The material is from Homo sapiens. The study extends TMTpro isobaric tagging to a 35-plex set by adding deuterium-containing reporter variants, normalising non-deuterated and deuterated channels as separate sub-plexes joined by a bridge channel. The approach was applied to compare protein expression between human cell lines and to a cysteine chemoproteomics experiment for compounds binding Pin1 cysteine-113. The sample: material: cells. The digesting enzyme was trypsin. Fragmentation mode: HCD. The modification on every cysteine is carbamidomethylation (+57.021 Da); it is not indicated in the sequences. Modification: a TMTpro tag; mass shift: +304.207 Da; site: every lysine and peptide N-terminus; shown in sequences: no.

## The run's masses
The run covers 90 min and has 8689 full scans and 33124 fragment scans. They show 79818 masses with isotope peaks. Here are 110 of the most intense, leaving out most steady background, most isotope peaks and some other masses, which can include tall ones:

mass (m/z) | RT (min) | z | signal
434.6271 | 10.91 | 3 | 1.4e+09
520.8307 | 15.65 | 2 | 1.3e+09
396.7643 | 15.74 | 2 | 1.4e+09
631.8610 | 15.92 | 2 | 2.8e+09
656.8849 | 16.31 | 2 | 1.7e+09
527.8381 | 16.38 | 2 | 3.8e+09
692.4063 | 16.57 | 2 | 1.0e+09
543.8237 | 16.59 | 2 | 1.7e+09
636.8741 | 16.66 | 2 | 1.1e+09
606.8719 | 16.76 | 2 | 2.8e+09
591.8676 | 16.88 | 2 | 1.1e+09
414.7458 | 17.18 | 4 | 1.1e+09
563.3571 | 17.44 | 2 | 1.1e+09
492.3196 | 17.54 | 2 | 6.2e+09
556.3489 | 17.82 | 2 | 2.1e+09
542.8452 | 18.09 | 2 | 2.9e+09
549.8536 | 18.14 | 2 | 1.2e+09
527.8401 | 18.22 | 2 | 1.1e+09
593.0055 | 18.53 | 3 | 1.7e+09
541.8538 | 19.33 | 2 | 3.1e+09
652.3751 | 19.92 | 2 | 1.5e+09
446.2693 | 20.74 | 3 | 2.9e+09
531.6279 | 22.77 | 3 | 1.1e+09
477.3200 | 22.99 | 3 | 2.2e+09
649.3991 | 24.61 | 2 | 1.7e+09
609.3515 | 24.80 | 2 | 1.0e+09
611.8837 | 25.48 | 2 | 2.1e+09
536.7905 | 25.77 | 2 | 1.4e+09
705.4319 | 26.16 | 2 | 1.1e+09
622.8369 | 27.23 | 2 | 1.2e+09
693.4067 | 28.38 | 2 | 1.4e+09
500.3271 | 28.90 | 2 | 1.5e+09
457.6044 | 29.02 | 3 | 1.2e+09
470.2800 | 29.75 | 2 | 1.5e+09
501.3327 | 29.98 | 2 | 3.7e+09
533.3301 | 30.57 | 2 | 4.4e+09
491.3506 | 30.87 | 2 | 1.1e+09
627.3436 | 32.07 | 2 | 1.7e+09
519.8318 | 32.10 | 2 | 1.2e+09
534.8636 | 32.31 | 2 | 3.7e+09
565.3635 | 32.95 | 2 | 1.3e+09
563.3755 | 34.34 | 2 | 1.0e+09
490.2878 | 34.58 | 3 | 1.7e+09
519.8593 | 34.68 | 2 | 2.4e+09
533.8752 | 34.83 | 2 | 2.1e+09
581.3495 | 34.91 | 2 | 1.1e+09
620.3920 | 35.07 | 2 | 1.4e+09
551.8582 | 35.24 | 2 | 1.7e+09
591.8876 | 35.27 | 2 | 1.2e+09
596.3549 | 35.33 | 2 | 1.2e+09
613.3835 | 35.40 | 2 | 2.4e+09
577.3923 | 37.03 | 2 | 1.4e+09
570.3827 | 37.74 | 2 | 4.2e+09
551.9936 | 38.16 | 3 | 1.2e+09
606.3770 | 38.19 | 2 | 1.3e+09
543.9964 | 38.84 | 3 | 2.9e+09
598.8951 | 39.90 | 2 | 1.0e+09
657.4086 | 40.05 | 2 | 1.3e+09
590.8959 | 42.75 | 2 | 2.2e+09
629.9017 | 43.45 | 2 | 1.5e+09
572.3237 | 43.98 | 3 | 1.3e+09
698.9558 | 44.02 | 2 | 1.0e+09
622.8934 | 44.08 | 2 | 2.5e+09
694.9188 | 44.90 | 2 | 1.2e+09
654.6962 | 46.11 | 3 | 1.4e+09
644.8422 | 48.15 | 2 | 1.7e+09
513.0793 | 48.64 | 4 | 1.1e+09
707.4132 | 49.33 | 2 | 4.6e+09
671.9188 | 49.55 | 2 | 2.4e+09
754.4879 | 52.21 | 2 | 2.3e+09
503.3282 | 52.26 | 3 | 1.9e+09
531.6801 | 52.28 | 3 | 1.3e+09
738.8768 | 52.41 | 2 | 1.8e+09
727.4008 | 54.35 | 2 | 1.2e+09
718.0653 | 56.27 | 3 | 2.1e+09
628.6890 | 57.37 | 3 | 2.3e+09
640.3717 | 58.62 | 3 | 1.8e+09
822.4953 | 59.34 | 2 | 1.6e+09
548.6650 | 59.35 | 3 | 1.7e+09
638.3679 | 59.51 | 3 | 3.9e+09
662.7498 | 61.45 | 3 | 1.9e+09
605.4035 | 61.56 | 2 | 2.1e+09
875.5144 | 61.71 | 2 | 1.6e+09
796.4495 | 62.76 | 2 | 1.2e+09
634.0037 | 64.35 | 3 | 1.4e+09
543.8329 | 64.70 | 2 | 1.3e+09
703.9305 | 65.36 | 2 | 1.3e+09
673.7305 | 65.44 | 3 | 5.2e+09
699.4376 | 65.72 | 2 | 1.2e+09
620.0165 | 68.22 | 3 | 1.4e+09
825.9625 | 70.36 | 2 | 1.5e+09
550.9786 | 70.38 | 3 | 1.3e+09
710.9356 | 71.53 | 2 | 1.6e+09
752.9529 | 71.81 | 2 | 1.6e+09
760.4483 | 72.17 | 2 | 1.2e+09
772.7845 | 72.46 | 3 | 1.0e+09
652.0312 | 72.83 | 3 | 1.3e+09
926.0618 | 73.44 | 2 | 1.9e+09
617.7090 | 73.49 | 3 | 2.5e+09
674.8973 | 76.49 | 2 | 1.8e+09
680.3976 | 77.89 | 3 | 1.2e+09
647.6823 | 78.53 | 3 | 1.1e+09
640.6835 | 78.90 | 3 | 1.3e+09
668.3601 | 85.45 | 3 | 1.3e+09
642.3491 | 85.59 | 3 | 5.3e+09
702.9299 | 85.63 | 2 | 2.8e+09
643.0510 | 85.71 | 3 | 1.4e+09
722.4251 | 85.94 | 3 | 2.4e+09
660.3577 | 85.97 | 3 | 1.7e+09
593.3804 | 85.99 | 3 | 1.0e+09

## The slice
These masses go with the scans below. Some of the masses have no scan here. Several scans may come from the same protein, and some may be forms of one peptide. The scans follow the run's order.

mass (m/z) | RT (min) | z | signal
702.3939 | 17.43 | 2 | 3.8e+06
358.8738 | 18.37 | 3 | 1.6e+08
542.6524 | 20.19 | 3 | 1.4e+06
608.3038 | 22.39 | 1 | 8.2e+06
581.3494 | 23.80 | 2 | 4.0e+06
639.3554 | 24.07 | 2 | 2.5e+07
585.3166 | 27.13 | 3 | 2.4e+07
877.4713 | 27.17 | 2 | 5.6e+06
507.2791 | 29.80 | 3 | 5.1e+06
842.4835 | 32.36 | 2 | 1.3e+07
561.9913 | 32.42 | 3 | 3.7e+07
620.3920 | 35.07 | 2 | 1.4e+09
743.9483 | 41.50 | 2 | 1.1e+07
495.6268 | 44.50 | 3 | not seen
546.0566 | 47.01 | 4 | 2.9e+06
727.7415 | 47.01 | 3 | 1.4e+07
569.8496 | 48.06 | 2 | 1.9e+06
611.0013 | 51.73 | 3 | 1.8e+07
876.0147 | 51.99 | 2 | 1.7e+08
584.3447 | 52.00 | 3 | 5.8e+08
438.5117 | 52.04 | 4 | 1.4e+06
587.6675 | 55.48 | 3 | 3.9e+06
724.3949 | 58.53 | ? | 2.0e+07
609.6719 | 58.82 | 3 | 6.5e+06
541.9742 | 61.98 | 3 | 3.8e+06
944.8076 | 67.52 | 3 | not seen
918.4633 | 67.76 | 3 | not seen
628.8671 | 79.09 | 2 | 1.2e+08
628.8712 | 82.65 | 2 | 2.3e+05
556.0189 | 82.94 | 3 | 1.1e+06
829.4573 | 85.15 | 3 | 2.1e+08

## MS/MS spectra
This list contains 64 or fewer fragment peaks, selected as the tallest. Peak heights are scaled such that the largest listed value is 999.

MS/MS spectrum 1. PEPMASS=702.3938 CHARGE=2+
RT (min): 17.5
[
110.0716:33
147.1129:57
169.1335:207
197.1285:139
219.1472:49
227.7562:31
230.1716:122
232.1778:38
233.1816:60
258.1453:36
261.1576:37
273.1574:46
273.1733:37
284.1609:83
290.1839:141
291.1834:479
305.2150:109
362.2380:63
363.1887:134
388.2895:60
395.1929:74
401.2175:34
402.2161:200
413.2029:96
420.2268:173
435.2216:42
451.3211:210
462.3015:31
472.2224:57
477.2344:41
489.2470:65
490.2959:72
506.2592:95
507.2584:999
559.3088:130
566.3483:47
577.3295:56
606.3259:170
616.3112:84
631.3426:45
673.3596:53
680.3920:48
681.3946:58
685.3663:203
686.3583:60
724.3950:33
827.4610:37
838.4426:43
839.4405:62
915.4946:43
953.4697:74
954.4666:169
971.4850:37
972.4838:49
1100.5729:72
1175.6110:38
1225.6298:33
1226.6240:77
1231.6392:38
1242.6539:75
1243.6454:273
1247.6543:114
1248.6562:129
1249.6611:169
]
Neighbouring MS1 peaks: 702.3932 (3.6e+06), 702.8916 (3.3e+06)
Annotation:
y1 +K 451.3211
y2 +D 566.3483
y3 +N 680.3920
y4 +F 827.4610
b1 +G 362.2380
b2 +Q 490.2959
b3 +S 577.3295
b4 +F 724.3950
b5 +N 838.4426
b6 +D 953.4697
a2 462.3015
tag ion 305.2150
Candidate peptides:
- GQSFNDK 0.90
Source protein: Isoform 2 of Disks large homolog 1 (DLG1, Q12959-2)

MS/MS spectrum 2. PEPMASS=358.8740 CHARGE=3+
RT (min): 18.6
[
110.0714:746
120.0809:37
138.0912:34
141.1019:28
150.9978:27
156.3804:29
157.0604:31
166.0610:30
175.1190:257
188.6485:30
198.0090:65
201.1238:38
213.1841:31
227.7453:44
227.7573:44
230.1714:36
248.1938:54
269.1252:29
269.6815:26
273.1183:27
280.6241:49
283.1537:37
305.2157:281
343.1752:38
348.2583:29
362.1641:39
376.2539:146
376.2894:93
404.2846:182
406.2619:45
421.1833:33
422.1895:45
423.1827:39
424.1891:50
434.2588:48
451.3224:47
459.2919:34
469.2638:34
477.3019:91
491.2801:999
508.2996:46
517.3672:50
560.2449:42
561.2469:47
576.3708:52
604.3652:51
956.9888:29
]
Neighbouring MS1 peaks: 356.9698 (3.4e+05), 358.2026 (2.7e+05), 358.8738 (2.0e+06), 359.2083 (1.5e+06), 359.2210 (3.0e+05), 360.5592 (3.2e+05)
Annotation: no assignments
Candidate peptides: unknown

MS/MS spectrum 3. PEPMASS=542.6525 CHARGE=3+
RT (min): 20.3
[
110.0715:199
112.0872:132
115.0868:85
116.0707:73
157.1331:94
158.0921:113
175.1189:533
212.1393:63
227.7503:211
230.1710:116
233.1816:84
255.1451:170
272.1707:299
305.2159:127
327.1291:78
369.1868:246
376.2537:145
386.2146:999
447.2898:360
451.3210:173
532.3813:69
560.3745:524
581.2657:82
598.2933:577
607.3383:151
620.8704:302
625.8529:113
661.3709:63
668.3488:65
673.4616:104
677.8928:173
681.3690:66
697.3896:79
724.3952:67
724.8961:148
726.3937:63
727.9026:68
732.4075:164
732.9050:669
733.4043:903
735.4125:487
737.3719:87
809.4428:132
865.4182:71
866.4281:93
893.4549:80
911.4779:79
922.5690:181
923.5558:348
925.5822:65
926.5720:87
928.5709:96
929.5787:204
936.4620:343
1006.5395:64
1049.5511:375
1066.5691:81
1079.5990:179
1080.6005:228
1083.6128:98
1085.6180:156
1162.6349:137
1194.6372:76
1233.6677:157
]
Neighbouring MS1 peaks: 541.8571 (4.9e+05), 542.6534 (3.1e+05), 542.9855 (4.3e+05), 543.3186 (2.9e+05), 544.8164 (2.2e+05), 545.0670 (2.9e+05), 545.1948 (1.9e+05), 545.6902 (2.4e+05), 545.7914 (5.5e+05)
Annotation:
y1 +R 175.1189
y2 +P 272.1707
y3 +N 386.2146
y5 +PD 598.2933
y9 1066.5691
y11^2 +AI 625.8529
b1 +A 376.2537
b2 +A 447.2898
b3 +I 560.3745
b4 +I 673.4616
b9^2 620.8704
b10^2 +N 677.8928
y1-NH3 158.0921
y2-NH3 255.1451
y3-NH3 369.1868
y5-NH3 581.2657
y6-NH3 737.3719
y7-NH3 865.4182
y8-NH3 936.4620
y9-NH3 1049.5511
y10-NH3 1162.6349
y11-NH3 1233.6677
a3 532.3813
internal PDN 327.1291
immonium R-NH3 112.0872
tag ion 305.2159
Candidate peptides:
- AAIIAQRPDNPR 0.99
Source protein: Drebrin (DBN1, Q16643)

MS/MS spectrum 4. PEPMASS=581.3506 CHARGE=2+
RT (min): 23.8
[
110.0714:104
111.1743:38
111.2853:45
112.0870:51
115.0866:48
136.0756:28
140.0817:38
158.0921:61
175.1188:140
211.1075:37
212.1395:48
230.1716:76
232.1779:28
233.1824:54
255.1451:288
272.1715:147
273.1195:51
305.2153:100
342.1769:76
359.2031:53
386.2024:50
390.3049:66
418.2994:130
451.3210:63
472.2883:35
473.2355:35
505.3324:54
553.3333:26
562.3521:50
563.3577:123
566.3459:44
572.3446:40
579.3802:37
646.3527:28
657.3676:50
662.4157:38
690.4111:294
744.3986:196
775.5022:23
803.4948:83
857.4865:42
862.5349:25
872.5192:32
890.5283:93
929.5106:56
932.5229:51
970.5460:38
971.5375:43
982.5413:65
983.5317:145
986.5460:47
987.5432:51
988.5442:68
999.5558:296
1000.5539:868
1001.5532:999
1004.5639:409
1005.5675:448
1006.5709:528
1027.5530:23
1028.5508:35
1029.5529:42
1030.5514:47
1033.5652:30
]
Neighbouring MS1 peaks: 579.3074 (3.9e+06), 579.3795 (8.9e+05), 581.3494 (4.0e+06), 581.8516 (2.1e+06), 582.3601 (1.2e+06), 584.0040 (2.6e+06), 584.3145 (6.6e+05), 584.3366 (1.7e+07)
Annotation:
y1 +R 175.1188
y2 +P 272.1715
y3 +S 359.2031
y4 +L 472.2883
y6 +GQ 657.3676
y7 +S 744.3986
b1 +I 418.2994
b2 +S 505.3324
b3 +G 562.3521
b4 +Q 690.4111
b5 +L 803.4948
b6 +S 890.5283
y1-NH3 158.0921
y2-NH3 255.1451
y3-NH3 342.1769
b6-H2O 872.5192
b7-NH3 970.5460
a1 390.3049
a4 662.4157
a5 775.5022
a6 862.5349
precursor-H2O^2 572.3446
internal SGQ 273.1195
internal SGQL 386.2024
immonium R-NH3 112.0870
tag ion 305.2153
Candidate peptides:
- ISGQLSPR 0.99
Source protein: DDB1- and CUL4-associated factor 15 (DCAF15, Q66K64)

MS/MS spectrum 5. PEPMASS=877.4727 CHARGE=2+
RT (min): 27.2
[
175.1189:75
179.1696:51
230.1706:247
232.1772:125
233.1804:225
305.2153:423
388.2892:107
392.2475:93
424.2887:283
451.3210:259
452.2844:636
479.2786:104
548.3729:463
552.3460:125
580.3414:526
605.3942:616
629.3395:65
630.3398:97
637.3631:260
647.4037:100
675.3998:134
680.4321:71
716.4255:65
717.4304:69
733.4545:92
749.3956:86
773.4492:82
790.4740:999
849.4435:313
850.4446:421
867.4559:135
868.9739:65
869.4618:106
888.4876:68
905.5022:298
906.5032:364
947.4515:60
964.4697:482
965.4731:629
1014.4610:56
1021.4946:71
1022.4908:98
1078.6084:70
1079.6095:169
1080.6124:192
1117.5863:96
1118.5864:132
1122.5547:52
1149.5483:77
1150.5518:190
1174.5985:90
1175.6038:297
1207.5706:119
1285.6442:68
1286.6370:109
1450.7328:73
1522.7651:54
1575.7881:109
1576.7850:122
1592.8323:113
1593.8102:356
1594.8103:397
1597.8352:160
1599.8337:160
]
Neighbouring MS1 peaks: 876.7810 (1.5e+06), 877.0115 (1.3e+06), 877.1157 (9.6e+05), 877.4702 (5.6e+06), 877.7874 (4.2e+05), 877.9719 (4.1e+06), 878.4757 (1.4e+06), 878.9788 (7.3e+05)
Annotation:
y1 +K 451.3210
y2 +P 548.3729
y3 +G 605.3942
y4 +Q 733.4545
y5 +G 790.4740
y6 +N[+0.9840] 905.5022
y8 +PD 1117.5863
y9 +G 1174.5985
b1 +F 452.2844
b2 +Q 580.3414
b3 +G 637.3631
b5 +PD 849.4435
b6 +N[+0.9840] 964.4697
b7 +G 1021.4946
b8 +Q 1149.5483
y4-NH3 716.4255
y5-NH3 773.4492
y10-NH3 1285.6442
b6-NH3 947.4515
a1 424.2887
a2 552.3460
tag ion 305.2153
y8+i 1118.5864
Candidate peptides:
- FQGPDN[+0.9840]GQGPK 0.99
Source protein: Thioredoxin-like protein 1 (TXNL1, O43396)

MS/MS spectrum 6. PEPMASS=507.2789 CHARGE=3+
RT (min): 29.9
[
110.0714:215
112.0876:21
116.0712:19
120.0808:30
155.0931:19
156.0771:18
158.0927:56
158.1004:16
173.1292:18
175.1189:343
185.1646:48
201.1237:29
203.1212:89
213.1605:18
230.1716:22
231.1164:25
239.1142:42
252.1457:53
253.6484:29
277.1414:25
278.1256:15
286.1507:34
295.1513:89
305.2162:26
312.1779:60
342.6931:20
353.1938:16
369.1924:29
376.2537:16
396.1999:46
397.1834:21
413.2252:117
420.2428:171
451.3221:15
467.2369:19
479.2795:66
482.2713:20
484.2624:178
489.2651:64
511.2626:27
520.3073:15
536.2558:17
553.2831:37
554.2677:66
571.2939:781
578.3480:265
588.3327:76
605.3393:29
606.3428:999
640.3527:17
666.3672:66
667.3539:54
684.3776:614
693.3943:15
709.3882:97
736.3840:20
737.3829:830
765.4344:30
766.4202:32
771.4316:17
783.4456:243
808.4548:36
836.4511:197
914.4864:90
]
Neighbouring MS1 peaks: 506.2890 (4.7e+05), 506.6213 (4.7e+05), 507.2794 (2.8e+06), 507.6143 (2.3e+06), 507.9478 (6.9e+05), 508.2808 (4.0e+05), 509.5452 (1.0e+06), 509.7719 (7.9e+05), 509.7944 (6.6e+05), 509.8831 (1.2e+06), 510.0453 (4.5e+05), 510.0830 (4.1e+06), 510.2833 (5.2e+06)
Annotation:
y1 +R 175.1189
y2 +H 312.1779
y3 +T 413.2252
y4 +A 484.2624
y5 +S 571.2939
y5^2 286.1507
y6 +L 684.3776
y6^2 342.6931
y7 +V 783.4456
y8 +M 914.4864
b1 +D 420.2428
b3 +SV 606.3428
b4 +M 737.3829
b5 +V 836.4511
y1-NH3 158.0927
y2-NH3 295.1513
y3-NH3 396.1999
y4-NH3 467.2369
y5-H2O 553.2831
y5-NH3 554.2677
y6-H2O 666.3672
y6-NH3 667.3539
y7-H2O 765.4344
y7-NH3 766.4202
b2-H2O 489.2651
b3-H2O 588.3327
a2 479.2795
a3 578.3480
a4 709.3882
a5 808.4548
internal LS-CO 173.1292
internal VL-CO 185.1646
internal LS 201.1237
internal VM-CO 203.1212
internal VL 213.1605
internal VM 231.1164
internal TH 239.1142
internal SATH 397.1834
immonium H 110.0714
immonium R-NH3 112.0876
tag ion 305.2162
Candidate peptides:
- DSVMVLSATHR 0.99
Source protein: 5'-AMP-activated protein kinase subunit beta-2 (PRKAB2, O43741)

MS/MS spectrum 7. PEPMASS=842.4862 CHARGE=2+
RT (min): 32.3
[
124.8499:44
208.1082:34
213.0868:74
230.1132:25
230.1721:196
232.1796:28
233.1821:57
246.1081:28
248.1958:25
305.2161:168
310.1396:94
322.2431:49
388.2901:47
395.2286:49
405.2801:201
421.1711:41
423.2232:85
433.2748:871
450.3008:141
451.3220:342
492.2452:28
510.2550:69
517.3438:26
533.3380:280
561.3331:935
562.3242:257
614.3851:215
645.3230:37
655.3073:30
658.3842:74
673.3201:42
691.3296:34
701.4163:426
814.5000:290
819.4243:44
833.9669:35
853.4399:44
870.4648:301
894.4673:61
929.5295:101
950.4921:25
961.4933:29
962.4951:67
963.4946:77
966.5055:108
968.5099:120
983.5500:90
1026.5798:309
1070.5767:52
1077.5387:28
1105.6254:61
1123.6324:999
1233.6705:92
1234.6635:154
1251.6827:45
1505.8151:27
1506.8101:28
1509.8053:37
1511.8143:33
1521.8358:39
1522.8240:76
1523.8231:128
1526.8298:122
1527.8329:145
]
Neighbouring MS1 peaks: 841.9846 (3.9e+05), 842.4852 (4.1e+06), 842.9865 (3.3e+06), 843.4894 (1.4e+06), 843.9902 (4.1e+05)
Annotation:
y1 +K 451.3220
y2 +Y 614.3851
y3 +S 701.4163
y4 +I 814.5000
y5 +D 929.5295
y6 +P 1026.5798
y7 +P 1123.6324
y7^2 562.3242
y8 +Q 1251.6827
b1 +Q 433.2748
b2 +Q 561.3331
b3 +P 658.3842
b5 +PD 870.4648
b6 +I 983.5500
b7 +S 1070.5767
y7-H2O 1105.6254
y8-H2O 1233.6705
y8-NH3 1234.6635
b5-NH3 853.4399
a1 405.2801
a2 533.3380
precursor-NH3^2 833.9669
internal PD 213.0868
internal PPD 310.1396
internal PPDI 423.2232
internal PPDIS 510.2550
internal PPDISY 673.3201
tag ion 305.2161
Candidate peptides:
- QQPPDISYK 0.99
Source protein: TBC1 domain family member 4 (TBC1D4, O60343)

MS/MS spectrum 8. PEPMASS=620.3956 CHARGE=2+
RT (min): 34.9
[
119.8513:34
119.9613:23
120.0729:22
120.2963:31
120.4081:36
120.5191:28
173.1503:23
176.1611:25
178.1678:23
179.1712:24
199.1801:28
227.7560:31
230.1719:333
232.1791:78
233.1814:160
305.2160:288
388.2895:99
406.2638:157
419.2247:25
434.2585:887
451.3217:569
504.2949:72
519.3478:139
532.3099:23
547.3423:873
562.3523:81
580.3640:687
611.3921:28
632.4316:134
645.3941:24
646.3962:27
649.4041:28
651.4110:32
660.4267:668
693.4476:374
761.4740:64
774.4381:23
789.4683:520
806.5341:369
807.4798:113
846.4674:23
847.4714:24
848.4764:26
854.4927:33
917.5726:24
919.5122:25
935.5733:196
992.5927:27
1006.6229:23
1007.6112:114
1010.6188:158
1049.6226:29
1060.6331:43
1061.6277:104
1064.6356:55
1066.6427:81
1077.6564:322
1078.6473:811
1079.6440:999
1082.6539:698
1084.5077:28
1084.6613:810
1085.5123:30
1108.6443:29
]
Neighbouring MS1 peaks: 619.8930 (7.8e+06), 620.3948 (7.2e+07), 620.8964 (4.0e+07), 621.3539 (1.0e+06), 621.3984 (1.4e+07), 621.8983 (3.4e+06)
Annotation: no assignments
Candidate peptides: unknown

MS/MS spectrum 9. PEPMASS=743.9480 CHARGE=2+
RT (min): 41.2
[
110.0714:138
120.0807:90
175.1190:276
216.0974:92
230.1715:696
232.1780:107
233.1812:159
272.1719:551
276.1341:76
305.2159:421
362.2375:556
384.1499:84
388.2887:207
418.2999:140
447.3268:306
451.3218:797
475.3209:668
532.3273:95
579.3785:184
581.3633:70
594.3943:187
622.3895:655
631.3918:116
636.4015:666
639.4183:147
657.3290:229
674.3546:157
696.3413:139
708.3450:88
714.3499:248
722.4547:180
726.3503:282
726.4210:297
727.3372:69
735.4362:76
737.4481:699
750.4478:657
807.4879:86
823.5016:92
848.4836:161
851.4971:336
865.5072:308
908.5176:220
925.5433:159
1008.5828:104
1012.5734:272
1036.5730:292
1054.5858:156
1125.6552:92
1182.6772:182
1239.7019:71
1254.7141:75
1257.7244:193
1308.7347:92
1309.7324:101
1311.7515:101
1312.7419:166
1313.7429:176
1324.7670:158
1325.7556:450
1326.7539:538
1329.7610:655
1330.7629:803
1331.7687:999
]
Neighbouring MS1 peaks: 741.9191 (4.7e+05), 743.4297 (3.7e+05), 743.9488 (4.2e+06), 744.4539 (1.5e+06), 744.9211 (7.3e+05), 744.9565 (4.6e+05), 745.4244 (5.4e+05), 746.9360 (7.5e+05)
Annotation:
y1 +K 451.3218
y2 +Q 579.3785
y3 +G 636.4015
y4 +T 737.4481
y5 +Q 865.5072
y6 +F 1012.5734
y7 +L 1125.6552
b1 +G 362.2375
b2 +L 475.3209
b3 +F 622.3895
b4 +Q 750.4478
b5 +T 851.4971
b6 +G 908.5176
b7 +Q 1036.5730
y5-NH3 848.4836
a2 447.3268
a3 594.3943
a4 722.4547
a5 823.5016
a7 1008.5828
precursor-NH3^2 735.4362
internal FQ 276.1341
immonium F 120.0807
tag ion 305.2159
Candidate peptides:
- GLFQTGQK 0.99
Source protein: DNA replication complex GINS protein PSF3 (GINS3, Q9BRX5)

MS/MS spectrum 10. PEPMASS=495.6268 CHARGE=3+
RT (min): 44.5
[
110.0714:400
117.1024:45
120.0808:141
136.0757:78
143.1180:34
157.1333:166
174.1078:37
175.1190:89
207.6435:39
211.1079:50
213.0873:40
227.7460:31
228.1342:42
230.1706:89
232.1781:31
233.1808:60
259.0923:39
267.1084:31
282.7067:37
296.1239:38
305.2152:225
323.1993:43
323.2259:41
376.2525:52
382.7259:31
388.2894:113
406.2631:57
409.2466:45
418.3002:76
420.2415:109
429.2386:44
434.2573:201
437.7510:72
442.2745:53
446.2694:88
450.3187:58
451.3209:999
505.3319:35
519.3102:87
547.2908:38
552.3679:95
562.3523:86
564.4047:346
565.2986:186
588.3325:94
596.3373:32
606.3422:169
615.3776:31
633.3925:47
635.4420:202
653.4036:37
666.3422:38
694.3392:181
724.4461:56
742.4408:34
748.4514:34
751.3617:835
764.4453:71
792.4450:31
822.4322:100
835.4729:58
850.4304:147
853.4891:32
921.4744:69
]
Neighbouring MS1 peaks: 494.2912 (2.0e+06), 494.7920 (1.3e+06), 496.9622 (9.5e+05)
Annotation:
y1 +K 451.3209
y2 +L 564.4047
y2^2 282.7067
y3 +A 635.4420
b1 +E 434.2573
b2 +M 565.2986
b3 +E 694.3392
b4 +G 751.3617
b5 +V 850.4304
b6 +A 921.4744
b2-H2O 547.2908
a1 406.2631
a3 666.3422
a5 822.4322
internal GVA 228.1342
tag ion 305.2152
Candidate peptides:
- EMEGVALK 0.99
Source protein: Capping protein-inhibiting regulator of actin dynamics (CRACD, Q6ZU35)

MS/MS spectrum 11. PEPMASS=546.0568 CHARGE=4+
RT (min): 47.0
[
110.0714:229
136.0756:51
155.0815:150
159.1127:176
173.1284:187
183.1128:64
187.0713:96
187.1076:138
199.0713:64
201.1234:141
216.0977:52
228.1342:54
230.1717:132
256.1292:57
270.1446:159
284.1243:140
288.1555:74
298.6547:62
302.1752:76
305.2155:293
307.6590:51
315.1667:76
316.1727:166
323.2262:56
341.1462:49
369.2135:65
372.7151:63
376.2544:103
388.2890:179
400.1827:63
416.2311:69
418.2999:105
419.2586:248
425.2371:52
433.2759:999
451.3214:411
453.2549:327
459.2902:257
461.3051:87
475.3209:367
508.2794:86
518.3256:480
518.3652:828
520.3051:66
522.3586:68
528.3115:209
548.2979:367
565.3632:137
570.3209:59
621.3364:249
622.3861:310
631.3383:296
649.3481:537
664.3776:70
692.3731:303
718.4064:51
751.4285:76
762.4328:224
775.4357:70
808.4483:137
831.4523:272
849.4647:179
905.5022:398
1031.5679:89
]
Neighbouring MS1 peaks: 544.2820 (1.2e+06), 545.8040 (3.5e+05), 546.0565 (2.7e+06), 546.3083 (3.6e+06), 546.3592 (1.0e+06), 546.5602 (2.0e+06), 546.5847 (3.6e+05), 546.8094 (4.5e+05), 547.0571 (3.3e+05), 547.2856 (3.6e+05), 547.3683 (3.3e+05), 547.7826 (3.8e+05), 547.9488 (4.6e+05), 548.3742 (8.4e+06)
Annotation:
y1 +K 451.3214
y2 +N 565.3632
y3 +G 622.3861
y4 +E 751.4285
y5 +G 808.4483
y6 +P 905.5022
y6^2 453.2549
b1 +N 419.2586
b2 +E 548.2979
b3 +T 649.3481
b4 +L 762.4328
b5 +S 849.4647
y7-H2O^2 508.2794
b3-H2O 631.3383
b5-H2O 831.4523
b7-H2O 1031.5679
a2 520.3051
internal SIS-H2O 270.1446
internal PGE 284.1243
internal SIS 288.1555
internal SVQ 315.1667
internal PGEG 341.1462
tag ion 305.2155
Candidate peptides:
- NETLSISVQPGEGNK 0.99
Source protein: Structural maintenance of chromosomes protein 6 (SMC6, Q96SB8)

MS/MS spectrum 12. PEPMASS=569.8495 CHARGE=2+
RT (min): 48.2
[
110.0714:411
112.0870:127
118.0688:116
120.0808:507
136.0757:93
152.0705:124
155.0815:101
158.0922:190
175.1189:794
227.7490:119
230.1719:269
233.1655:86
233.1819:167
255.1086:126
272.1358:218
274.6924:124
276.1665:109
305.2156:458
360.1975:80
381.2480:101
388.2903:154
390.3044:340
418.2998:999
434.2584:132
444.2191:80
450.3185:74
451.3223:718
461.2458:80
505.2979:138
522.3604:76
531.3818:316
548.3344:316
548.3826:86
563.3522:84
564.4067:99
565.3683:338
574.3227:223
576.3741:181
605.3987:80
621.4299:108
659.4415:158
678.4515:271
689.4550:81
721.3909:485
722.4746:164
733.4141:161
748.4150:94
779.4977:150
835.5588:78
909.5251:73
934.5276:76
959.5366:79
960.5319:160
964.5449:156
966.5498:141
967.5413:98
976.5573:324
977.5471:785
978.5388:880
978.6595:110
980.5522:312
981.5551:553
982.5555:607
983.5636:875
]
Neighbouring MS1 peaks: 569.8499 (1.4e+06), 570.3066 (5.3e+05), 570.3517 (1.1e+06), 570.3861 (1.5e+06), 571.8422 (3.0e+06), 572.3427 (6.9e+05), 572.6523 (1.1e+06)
Annotation:
y1 +R 175.1189
y3 +AN 360.1975
y4 +T 461.2458
y5 +L 574.3227
y6 +F 721.3909
b1 +L 418.2998
b2 +F 565.3683
b3 +L 678.4515
b4 +T 779.4977
y1-NH3 158.0922
y2-NH3 272.1358
y4-NH3 444.2191
a1 390.3044
immonium R-NH3 112.0870
immonium F 120.0808
tag ion 305.2156
Candidate peptides:
- LFLTANR 0.99
Source protein: F-box/LRR-repeat protein 4 (FBXL4, Q9UKA2)

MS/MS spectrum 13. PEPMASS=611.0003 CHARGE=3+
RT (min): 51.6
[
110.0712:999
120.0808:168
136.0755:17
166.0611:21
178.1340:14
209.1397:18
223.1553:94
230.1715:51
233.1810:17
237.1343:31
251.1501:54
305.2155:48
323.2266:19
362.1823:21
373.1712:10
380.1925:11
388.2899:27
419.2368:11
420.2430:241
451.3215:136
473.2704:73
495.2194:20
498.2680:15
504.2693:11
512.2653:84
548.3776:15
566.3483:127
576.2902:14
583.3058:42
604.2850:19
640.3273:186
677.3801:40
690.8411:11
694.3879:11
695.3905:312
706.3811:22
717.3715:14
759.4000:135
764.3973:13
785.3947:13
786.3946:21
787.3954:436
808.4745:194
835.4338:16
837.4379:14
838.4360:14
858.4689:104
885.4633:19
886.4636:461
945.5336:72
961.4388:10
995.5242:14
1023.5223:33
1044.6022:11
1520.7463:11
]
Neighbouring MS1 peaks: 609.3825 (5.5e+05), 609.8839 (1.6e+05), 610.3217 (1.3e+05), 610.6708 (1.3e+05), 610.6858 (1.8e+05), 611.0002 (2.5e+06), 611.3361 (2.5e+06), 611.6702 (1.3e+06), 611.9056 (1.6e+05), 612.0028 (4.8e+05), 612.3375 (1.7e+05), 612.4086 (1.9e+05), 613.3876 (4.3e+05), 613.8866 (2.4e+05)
Annotation:
y1 +K 451.3215
y2 +D 566.3483
y3 +E 695.3905
y4 +I 808.4745
y5 +H 945.5336
y5^2 473.2704
y6 +V 1044.6022
y9^2 +YGF 706.3811
b1 +N[+0.9840] 420.2430
b2 +Y 583.3058
b3 +G 640.3273
b4 +F 787.3954
b5 +V 886.4636
b6 +H 1023.5223
b6^2 512.2653
b9^2 +IED 690.8411
y3-H2O 677.3801
a4 759.4000
a5 858.4689
a6 995.5242
internal VH-CO 209.1397
internal HI-CO 223.1553
internal VH 237.1343
internal HI 251.1501
internal HIE-H2O 362.1823
internal HIE 380.1925
internal HIED 495.2194
immonium H 110.0712
immonium F 120.0808
immonium Y 136.0755
tag ion 305.2155
Candidate peptides:
- N[+0.9840]YGFVHIEDK 0.99
Source protein: RNA-binding protein 4B (RBM4B, Q9BQ04) (or a close relative)

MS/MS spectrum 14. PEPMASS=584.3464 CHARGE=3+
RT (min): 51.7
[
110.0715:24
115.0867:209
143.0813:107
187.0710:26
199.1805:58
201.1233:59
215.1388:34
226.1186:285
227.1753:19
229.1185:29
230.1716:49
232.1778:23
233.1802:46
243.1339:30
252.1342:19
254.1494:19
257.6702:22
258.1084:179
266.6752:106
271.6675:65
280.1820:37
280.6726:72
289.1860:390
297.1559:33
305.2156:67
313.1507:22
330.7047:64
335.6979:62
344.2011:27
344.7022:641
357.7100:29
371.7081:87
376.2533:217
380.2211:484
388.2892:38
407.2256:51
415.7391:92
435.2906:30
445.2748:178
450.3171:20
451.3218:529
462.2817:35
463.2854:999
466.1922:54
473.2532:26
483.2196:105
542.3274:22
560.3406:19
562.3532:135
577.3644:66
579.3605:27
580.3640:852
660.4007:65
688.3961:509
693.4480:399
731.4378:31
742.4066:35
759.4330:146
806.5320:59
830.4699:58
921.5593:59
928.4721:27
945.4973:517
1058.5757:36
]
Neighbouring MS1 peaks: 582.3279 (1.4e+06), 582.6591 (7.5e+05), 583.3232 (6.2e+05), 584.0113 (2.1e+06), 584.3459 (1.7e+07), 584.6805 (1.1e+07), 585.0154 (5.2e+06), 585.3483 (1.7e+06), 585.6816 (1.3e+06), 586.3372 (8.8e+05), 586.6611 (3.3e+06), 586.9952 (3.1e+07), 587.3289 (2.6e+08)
Annotation:
y1 +K 451.3218
y2 +E 580.3640
y3 +L 693.4480
y4 +L 806.5320
y5 +D 921.5593
b1 +A 376.2533
b2 +S 463.2854
b3 +P 560.3406
b4 +Q 688.3961
b5 +A 759.4330
b6 +A 830.4699
b7 +D 945.4973
b8 +L 1058.5757
y2-H2O 562.3532
b2-H2O 445.2748
b3-H2O 542.3274
b5-NH3 742.4066
b7-NH3 928.4721
a2 435.2906
a4 660.4007
a5 731.4378
internal AA-CO 115.0867
internal AA 143.0813
internal AD 187.0710
internal LL-CO 199.1805
internal DL-CO 201.1233
internal LE-CO 215.1388
internal PQ 226.1186
internal LL 227.1753
internal DL 229.1185
internal LE 243.1339
internal AAD 258.1084
internal PQA 297.1559
internal SPQ 313.1507
internal PQAAD 483.2196
tag ion 305.2156
Candidate peptides:
- ASPQAADLLEK 0.99
Source protein: Mitogen-activated protein kinase 13 (MAPK13, O15264)

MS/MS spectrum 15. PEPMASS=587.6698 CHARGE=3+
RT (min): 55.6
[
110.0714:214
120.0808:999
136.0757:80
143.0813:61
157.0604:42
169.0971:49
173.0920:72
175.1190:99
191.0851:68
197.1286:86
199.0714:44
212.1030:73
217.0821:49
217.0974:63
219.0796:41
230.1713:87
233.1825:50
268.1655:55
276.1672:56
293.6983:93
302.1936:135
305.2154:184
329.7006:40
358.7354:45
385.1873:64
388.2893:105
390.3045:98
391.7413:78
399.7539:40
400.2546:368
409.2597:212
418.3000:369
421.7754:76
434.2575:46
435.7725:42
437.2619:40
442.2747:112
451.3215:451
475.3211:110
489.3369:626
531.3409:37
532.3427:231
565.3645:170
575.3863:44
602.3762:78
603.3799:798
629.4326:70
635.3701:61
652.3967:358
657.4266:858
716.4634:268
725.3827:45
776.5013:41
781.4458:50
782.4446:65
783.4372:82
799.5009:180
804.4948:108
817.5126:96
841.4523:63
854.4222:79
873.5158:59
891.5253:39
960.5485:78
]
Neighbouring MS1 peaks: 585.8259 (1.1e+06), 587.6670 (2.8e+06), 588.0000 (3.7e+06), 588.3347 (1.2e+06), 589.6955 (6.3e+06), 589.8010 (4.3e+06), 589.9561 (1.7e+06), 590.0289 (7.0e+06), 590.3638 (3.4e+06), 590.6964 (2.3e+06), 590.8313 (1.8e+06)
Annotation:
y1 +K 451.3215
y2 +N 565.3645
y3 +S 652.3967
y4 +M 783.4372
b1 +I 418.3000
b2 +A 489.3369
b4 +PA 657.4266
b5 +F 804.4948
b6 +S 891.5253
y3-NH3 635.3701
b6-H2O 873.5158
b7-H2O 960.5485
a1 390.3045
a4 629.4326
a5 776.5013
internal AP 169.0971
internal SM-CO 191.0851
internal SM 219.0796
immonium F 120.0808
tag ion 305.2154
Candidate peptides:
- IAPAFSSMSNK 0.99
Source protein: Thioredoxin-like protein 1 (TXNL1, O43396)

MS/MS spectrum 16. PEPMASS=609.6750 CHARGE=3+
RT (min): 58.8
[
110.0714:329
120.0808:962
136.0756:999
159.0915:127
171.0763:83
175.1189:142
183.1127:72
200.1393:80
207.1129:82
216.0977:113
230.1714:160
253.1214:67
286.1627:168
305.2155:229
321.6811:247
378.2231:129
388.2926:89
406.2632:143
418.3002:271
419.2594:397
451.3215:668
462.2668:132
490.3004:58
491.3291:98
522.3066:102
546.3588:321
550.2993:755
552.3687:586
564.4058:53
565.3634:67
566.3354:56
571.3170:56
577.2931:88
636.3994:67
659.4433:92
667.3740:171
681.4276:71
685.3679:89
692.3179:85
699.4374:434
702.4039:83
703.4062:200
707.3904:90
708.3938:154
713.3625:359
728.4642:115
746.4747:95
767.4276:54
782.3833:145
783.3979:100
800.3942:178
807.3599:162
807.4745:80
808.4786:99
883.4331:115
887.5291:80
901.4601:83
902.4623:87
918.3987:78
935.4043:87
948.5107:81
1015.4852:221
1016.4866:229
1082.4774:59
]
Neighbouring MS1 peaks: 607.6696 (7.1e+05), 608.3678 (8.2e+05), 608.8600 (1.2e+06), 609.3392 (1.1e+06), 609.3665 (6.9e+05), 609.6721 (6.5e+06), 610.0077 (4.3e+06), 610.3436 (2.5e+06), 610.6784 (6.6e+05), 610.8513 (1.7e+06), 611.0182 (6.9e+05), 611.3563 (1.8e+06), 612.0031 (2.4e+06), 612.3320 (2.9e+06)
Annotation:
y1 +K 451.3215
y2 +T 552.3687
y3 +F 699.4374
b1 +N 419.2594
b2 +M 550.2993
b3 +Y 713.3625
b4 +S 800.3942
b6 +TN 1015.4852
y3-H2O 681.4276
b4-H2O 782.3833
b5-H2O 883.4331
a2 522.3066
a3 685.3679
internal TN 216.0977
immonium F 120.0808
immonium Y 136.0756
tag ion 305.2155
b6+i 1016.4866
Candidate peptides:
- NMYSTNIFTK 0.90
Source protein: Arylsulfatase B (ARSB, P15848)

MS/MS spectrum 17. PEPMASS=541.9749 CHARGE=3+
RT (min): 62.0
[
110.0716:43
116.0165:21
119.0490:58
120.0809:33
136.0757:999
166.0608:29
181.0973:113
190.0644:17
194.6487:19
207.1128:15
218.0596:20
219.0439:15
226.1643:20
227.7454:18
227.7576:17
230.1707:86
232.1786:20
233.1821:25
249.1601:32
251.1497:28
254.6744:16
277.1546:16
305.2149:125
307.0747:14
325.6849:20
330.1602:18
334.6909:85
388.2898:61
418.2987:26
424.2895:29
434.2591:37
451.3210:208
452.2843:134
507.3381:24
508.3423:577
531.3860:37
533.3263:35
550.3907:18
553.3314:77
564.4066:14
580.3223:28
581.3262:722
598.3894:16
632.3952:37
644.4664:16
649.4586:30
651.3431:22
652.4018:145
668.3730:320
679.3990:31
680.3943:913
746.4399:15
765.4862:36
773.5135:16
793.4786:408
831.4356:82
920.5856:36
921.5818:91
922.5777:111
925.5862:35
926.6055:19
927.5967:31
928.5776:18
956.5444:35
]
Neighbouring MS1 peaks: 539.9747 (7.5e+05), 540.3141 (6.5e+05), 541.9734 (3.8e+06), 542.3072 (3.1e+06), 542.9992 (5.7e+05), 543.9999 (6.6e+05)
Annotation:
y1 +K 451.3210
y1^2 226.1643
y2 +G 508.3423
y2^2 254.6744
y3 +C 668.3730
y3^2 334.6909
y4 +Y 831.4356
b1 +F 452.2843
b2 +E 581.3262
b3 +V 680.3943
b4 +L 793.4786
b5 +Y 956.5444
y3-NH3 651.3431
a1 424.2895
a2 553.3314
a3 652.4018
a4 765.4862
internal CG-CO 190.0644
internal CG 218.0596
internal LY-CO 249.1601
internal LY 277.1546
immonium F 120.0809
immonium Y 136.0757
tag ion 305.2149
Candidate peptides:
- FEVLYCGK 0.99
Source protein: TBC1 domain family member 4 (TBC1D4, O60343)

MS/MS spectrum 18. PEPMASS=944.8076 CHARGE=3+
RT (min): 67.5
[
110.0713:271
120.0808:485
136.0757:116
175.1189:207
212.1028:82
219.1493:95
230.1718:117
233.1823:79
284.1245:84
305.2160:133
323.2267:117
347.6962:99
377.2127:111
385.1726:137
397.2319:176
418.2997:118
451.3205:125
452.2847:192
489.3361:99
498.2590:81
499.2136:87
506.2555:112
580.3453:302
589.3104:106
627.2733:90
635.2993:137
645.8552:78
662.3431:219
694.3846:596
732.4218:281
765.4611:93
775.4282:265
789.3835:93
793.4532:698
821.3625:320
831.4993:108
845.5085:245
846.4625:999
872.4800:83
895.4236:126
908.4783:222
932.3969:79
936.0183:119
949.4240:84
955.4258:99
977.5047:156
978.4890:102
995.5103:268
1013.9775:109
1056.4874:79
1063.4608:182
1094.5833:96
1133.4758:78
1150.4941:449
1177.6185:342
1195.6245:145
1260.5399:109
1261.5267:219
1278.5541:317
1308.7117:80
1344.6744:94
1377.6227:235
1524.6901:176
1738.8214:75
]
Annotation:
y1 +R 175.1189
y3 +TT 377.2127
y4 +E 506.2555
y5 +E 635.2993
y7 +GE 821.3625
y8 +Q 949.4240
y9 +N 1063.4608
y10 +S 1150.4941
y11 +Q 1278.5541
y12 +V 1377.6227
y13 +F 1524.6901
y15 +TI 1738.8214
b1 +F 452.2847
b2 +Q 580.3453
b3 +N 694.3846
b4 +V 793.4532
b5 +N[+0.9840] 908.4783
b6 +S 995.5103
b7 +V 1094.5833
b8 +T 1195.6245
b9 +I 1308.7117
y8-NH3 932.3969
y10-NH3 1133.4758
y11-H2O 1260.5399
y11-NH3 1261.5267
b6-H2O 977.5047
b6-NH3 978.4890
b8-H2O 1177.6185
a4 765.4611
immonium F 120.0808
tag ion 305.2160
Candidate peptides:
- FQNVN[+0.9840]SVTIFVQSNQGEEETTR 0.99
Source protein: Thioredoxin-like protein 1 (TXNL1, O43396)

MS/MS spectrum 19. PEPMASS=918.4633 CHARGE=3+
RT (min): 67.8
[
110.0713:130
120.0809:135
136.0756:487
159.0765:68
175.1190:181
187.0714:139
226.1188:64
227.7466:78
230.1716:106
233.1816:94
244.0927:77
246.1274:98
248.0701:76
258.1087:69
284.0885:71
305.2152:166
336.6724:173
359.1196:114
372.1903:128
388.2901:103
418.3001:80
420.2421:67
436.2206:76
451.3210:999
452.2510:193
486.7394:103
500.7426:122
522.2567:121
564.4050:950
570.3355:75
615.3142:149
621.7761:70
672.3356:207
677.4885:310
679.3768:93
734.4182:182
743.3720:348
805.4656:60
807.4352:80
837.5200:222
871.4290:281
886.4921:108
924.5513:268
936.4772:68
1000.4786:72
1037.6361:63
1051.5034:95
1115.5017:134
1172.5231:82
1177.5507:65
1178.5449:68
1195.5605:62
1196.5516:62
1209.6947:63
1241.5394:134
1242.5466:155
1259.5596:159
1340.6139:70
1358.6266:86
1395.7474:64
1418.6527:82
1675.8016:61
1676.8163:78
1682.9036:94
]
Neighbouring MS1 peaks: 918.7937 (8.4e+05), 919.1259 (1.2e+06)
Annotation:
y1 +K 451.3210
y2 +L 564.4050
y3 +I 677.4885
y4 +C 837.5200
y5 +S 924.5513
y6 +L 1037.6361
y8 +GD 1209.6947
y10 +GE 1395.7474
b1 +M[+15.9949] 452.2510
b2 +Y 615.3142
b3 +G 672.3356
b4 +A 743.3720
b5 +Q 871.4290
b6 +E 1000.4786
b7 +D 1115.5017
b8 +G 1172.5231
b9 +S 1259.5596
b10 +V 1358.6266
b4-CH4SO 679.3768
b5-CH4SO 807.4352
b6-CH4SO 936.4772
b7-CH4SO 1051.5034
b9-CH4SO 1195.5605
b9-H2O 1241.5394
b10-H2O 1340.6139
internal GE-CO 159.0765
internal GE 187.0714
internal GEG 244.0927
internal SC 248.0701
internal QE 258.1087
internal GEGD 359.1196
immonium Y 136.0756
tag ion 305.2152
b9-H2O+i 1242.5466
Candidate peptides:
- M[+15.9949]YGAQEDGSVGEGDLSCILK 0.99
Source protein: Lysophosphatidylcholine acyltransferase 1 (LPCAT1, Q8NF37)

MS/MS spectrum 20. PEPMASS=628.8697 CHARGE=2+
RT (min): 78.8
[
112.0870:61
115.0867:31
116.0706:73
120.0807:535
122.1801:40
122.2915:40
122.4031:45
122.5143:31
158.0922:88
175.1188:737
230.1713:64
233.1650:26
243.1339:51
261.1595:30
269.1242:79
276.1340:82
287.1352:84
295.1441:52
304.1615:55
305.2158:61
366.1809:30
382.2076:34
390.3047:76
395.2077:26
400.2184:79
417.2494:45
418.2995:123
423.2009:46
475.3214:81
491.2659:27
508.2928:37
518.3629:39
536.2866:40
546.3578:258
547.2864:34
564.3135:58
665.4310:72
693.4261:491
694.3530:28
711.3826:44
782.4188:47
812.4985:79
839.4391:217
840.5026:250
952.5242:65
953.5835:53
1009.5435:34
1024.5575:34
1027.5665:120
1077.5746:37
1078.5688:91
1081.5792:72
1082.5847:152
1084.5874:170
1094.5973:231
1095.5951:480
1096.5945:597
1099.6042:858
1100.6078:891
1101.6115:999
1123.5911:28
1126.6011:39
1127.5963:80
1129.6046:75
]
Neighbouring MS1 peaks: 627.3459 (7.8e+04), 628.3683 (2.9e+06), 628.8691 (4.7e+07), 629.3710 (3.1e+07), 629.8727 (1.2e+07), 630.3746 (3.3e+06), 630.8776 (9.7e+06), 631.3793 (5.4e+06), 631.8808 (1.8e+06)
Annotation:
y1 +R 175.1188
y2 +E 304.1615
y3 +L 417.2494
y4 +F 564.3135
y5 +F 711.3826
y6 +A 782.4188
y7 +G 839.4391
b1 +L 418.2995
b2 +G 475.3214
b3 +A 546.3578
b4 +F 693.4261
b5 +F 840.5026
b6 +L 953.5835
y1-NH3 158.0922
y2-NH3 287.1352
y3-NH3 400.2184
y4-NH3 547.2864
y5-NH3 694.3530
a1 390.3047
a3 518.3629
a4 665.4310
a5 812.4985
internal GAF 276.1340
internal AFF 366.1809
internal GAFF 423.2009
immonium R-NH3 112.0870
immonium F 120.0807
tag ion 305.2158
Candidate peptides:
- LGAFFLER 0.99
Source protein: DNA replication complex GINS protein PSF3 (GINS3, Q9BRX5)

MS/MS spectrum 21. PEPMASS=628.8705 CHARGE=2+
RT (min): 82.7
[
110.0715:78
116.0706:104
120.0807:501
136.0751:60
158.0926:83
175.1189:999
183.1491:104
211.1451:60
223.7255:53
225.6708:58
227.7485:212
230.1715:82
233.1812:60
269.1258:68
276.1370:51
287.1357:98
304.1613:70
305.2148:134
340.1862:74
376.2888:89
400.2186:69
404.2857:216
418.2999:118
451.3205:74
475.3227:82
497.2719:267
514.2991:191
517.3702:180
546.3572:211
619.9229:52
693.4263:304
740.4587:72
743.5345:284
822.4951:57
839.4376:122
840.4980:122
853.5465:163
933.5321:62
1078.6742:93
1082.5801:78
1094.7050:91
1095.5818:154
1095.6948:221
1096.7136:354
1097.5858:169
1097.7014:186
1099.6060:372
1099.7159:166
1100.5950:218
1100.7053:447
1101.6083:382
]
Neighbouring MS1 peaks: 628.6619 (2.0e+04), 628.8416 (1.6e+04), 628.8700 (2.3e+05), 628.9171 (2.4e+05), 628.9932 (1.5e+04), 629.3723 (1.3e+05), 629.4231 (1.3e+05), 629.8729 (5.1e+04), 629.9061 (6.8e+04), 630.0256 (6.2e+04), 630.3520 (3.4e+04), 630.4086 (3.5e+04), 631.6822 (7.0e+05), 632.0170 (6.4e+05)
The same precursor as scan 20, but 4 min later. Recurring here: scan 20's b1, b2, b3, b4, b5, y1, y2 and y7.
Annotation:
y1 +R 175.1189
y2 +E 304.1613
y7 839.4376
b1 +L 418.2999
b2 +G 475.3227
b3 +A 546.3572
b4 +F 693.4263
b5 +F 840.4980
y1-NH3 158.0926
y2-NH3 287.1357
y3-NH3 400.2186
b5-H2O 822.4951
internal GAF 276.1370
immonium F 120.0807
tag ion 305.2148
Candidate peptides:
- LGAFFLER 0.99
Source protein: DNA replication complex GINS protein PSF3 (GINS3, Q9BRX5)

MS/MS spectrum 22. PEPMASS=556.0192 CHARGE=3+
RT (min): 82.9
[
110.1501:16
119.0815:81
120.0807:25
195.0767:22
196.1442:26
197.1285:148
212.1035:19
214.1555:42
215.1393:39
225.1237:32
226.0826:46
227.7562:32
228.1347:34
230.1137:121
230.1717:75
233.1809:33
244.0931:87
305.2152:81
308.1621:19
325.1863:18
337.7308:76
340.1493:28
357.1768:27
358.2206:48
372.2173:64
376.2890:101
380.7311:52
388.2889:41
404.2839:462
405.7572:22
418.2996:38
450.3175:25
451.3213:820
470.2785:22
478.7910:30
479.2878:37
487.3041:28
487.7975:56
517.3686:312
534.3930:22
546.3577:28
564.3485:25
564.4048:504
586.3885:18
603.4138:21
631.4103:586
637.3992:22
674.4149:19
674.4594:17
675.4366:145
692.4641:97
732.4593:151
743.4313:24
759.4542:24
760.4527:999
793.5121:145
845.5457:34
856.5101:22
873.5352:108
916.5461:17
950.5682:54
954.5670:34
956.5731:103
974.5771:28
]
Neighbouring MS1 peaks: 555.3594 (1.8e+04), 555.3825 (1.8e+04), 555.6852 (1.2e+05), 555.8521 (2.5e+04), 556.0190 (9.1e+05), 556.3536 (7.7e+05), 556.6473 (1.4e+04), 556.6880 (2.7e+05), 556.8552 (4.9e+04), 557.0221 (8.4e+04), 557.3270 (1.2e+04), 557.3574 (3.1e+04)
Annotation:
y1 +K 451.3213
y2 +L 564.4048
y3 +Q 692.4641
y4 +T 793.5121
b1 +V 404.2839
b2 +L 517.3686
b3 +N 631.4103
b4 +E 760.4527
b5 +L 873.5352
b6 +T 974.5771
y3-NH3 675.4366
b4-NH3 743.4313
b5-NH3 856.5101
b6-H2O 956.5731
a1 376.2890
a3 603.4138
a4 732.4593
a5 845.5457
internal LT-H2O 197.1285
internal TQ-H2O 212.1035
internal LT 215.1393
internal NE-H2O 226.0826
internal LN 228.1347
internal TQ 230.1137
internal NE 244.0931
internal LNE 357.1768
tag ion 305.2152
Candidate peptides:
- VLNELTQLK 0.99
Source protein: Ankycorbin (RAI14, Q9P0K7)

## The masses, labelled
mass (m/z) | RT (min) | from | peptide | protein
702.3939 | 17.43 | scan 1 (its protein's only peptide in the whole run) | GQSFNDK | DLG1 (rests on one peptide)
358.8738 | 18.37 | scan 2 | unassigned | -
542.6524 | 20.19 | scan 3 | AAIIAQRPDNPR | DBN1
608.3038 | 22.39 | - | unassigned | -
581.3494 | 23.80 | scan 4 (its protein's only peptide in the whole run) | ISGQLSPR | DCAF15 (rests on one peptide)
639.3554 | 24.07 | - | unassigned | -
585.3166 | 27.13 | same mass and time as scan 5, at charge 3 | FQGPDN[+0.9840]GQGPK | TXNL1
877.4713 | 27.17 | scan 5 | FQGPDN[+0.9840]GQGPK | TXNL1
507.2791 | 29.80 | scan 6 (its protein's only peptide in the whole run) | DSVMVLSATHR | PRKAB2 (rests on one peptide)
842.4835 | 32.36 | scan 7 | QQPPDISYK | TBC1D4
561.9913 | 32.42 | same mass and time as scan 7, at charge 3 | QQPPDISYK | TBC1D4
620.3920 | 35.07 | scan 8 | unassigned | -
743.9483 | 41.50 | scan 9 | GLFQTGQK | GINS3
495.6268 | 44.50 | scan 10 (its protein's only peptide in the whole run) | EMEGVALK | CRACD (rests on one peptide)
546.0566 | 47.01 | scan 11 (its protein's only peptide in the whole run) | NETLSISVQPGEGNK | SMC6 (rests on one peptide)
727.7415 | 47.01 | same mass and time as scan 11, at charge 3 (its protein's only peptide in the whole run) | NETLSISVQPGEGNK | SMC6 (rests on one peptide)
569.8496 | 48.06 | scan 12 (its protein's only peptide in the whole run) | LFLTANR | FBXL4 (rests on one peptide)
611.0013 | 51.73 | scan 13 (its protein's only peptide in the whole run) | N[+0.9840]YGFVHIEDK | RBM4B (or a close relative) (rests on one peptide)
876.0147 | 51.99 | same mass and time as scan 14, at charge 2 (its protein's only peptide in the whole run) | ASPQAADLLEK | MAPK13 (rests on one peptide)
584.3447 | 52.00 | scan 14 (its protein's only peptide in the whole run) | ASPQAADLLEK | MAPK13 (rests on one peptide)
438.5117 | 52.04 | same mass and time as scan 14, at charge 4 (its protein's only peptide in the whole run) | ASPQAADLLEK | MAPK13 (rests on one peptide)
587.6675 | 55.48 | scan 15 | IAPAFSSMSNK | TXNL1
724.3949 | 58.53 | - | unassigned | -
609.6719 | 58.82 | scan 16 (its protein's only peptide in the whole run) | NMYSTNIFTK | ARSB (rests on one peptide)
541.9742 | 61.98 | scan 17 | FEVLYCGK | TBC1D4
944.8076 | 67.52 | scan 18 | FQNVN[+0.9840]SVTIFVQSNQGEEETTR | TXNL1
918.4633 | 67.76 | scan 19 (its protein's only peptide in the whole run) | M[+15.9949]YGAQEDGSVGEGDLSCILK | LPCAT1 (rests on one peptide)
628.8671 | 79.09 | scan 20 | LGAFFLER | GINS3
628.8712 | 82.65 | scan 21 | LGAFFLER | GINS3
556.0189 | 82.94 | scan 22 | VLNELTQLK | RAI14
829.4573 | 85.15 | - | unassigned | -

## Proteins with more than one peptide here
- Scans 5, 15 and 18: 3 peptides of Thioredoxin-like protein 1 (TXNL1, O43396). These scans cover residues 40-50, 182-192 and 238-259 of its 289 residues.
- Scans 7 and 17: 2 peptides of TBC1 domain family member 4 (TBC1D4, O60343). These scans cover residues 202-209 and 945-953 of its 1298 residues.
- Scans 9, 20 and 21: 2 peptides of DNA replication complex GINS protein PSF3 (GINS3, Q9BRX5). These scans cover residues 43-50 and 174-181 of its 216 residues.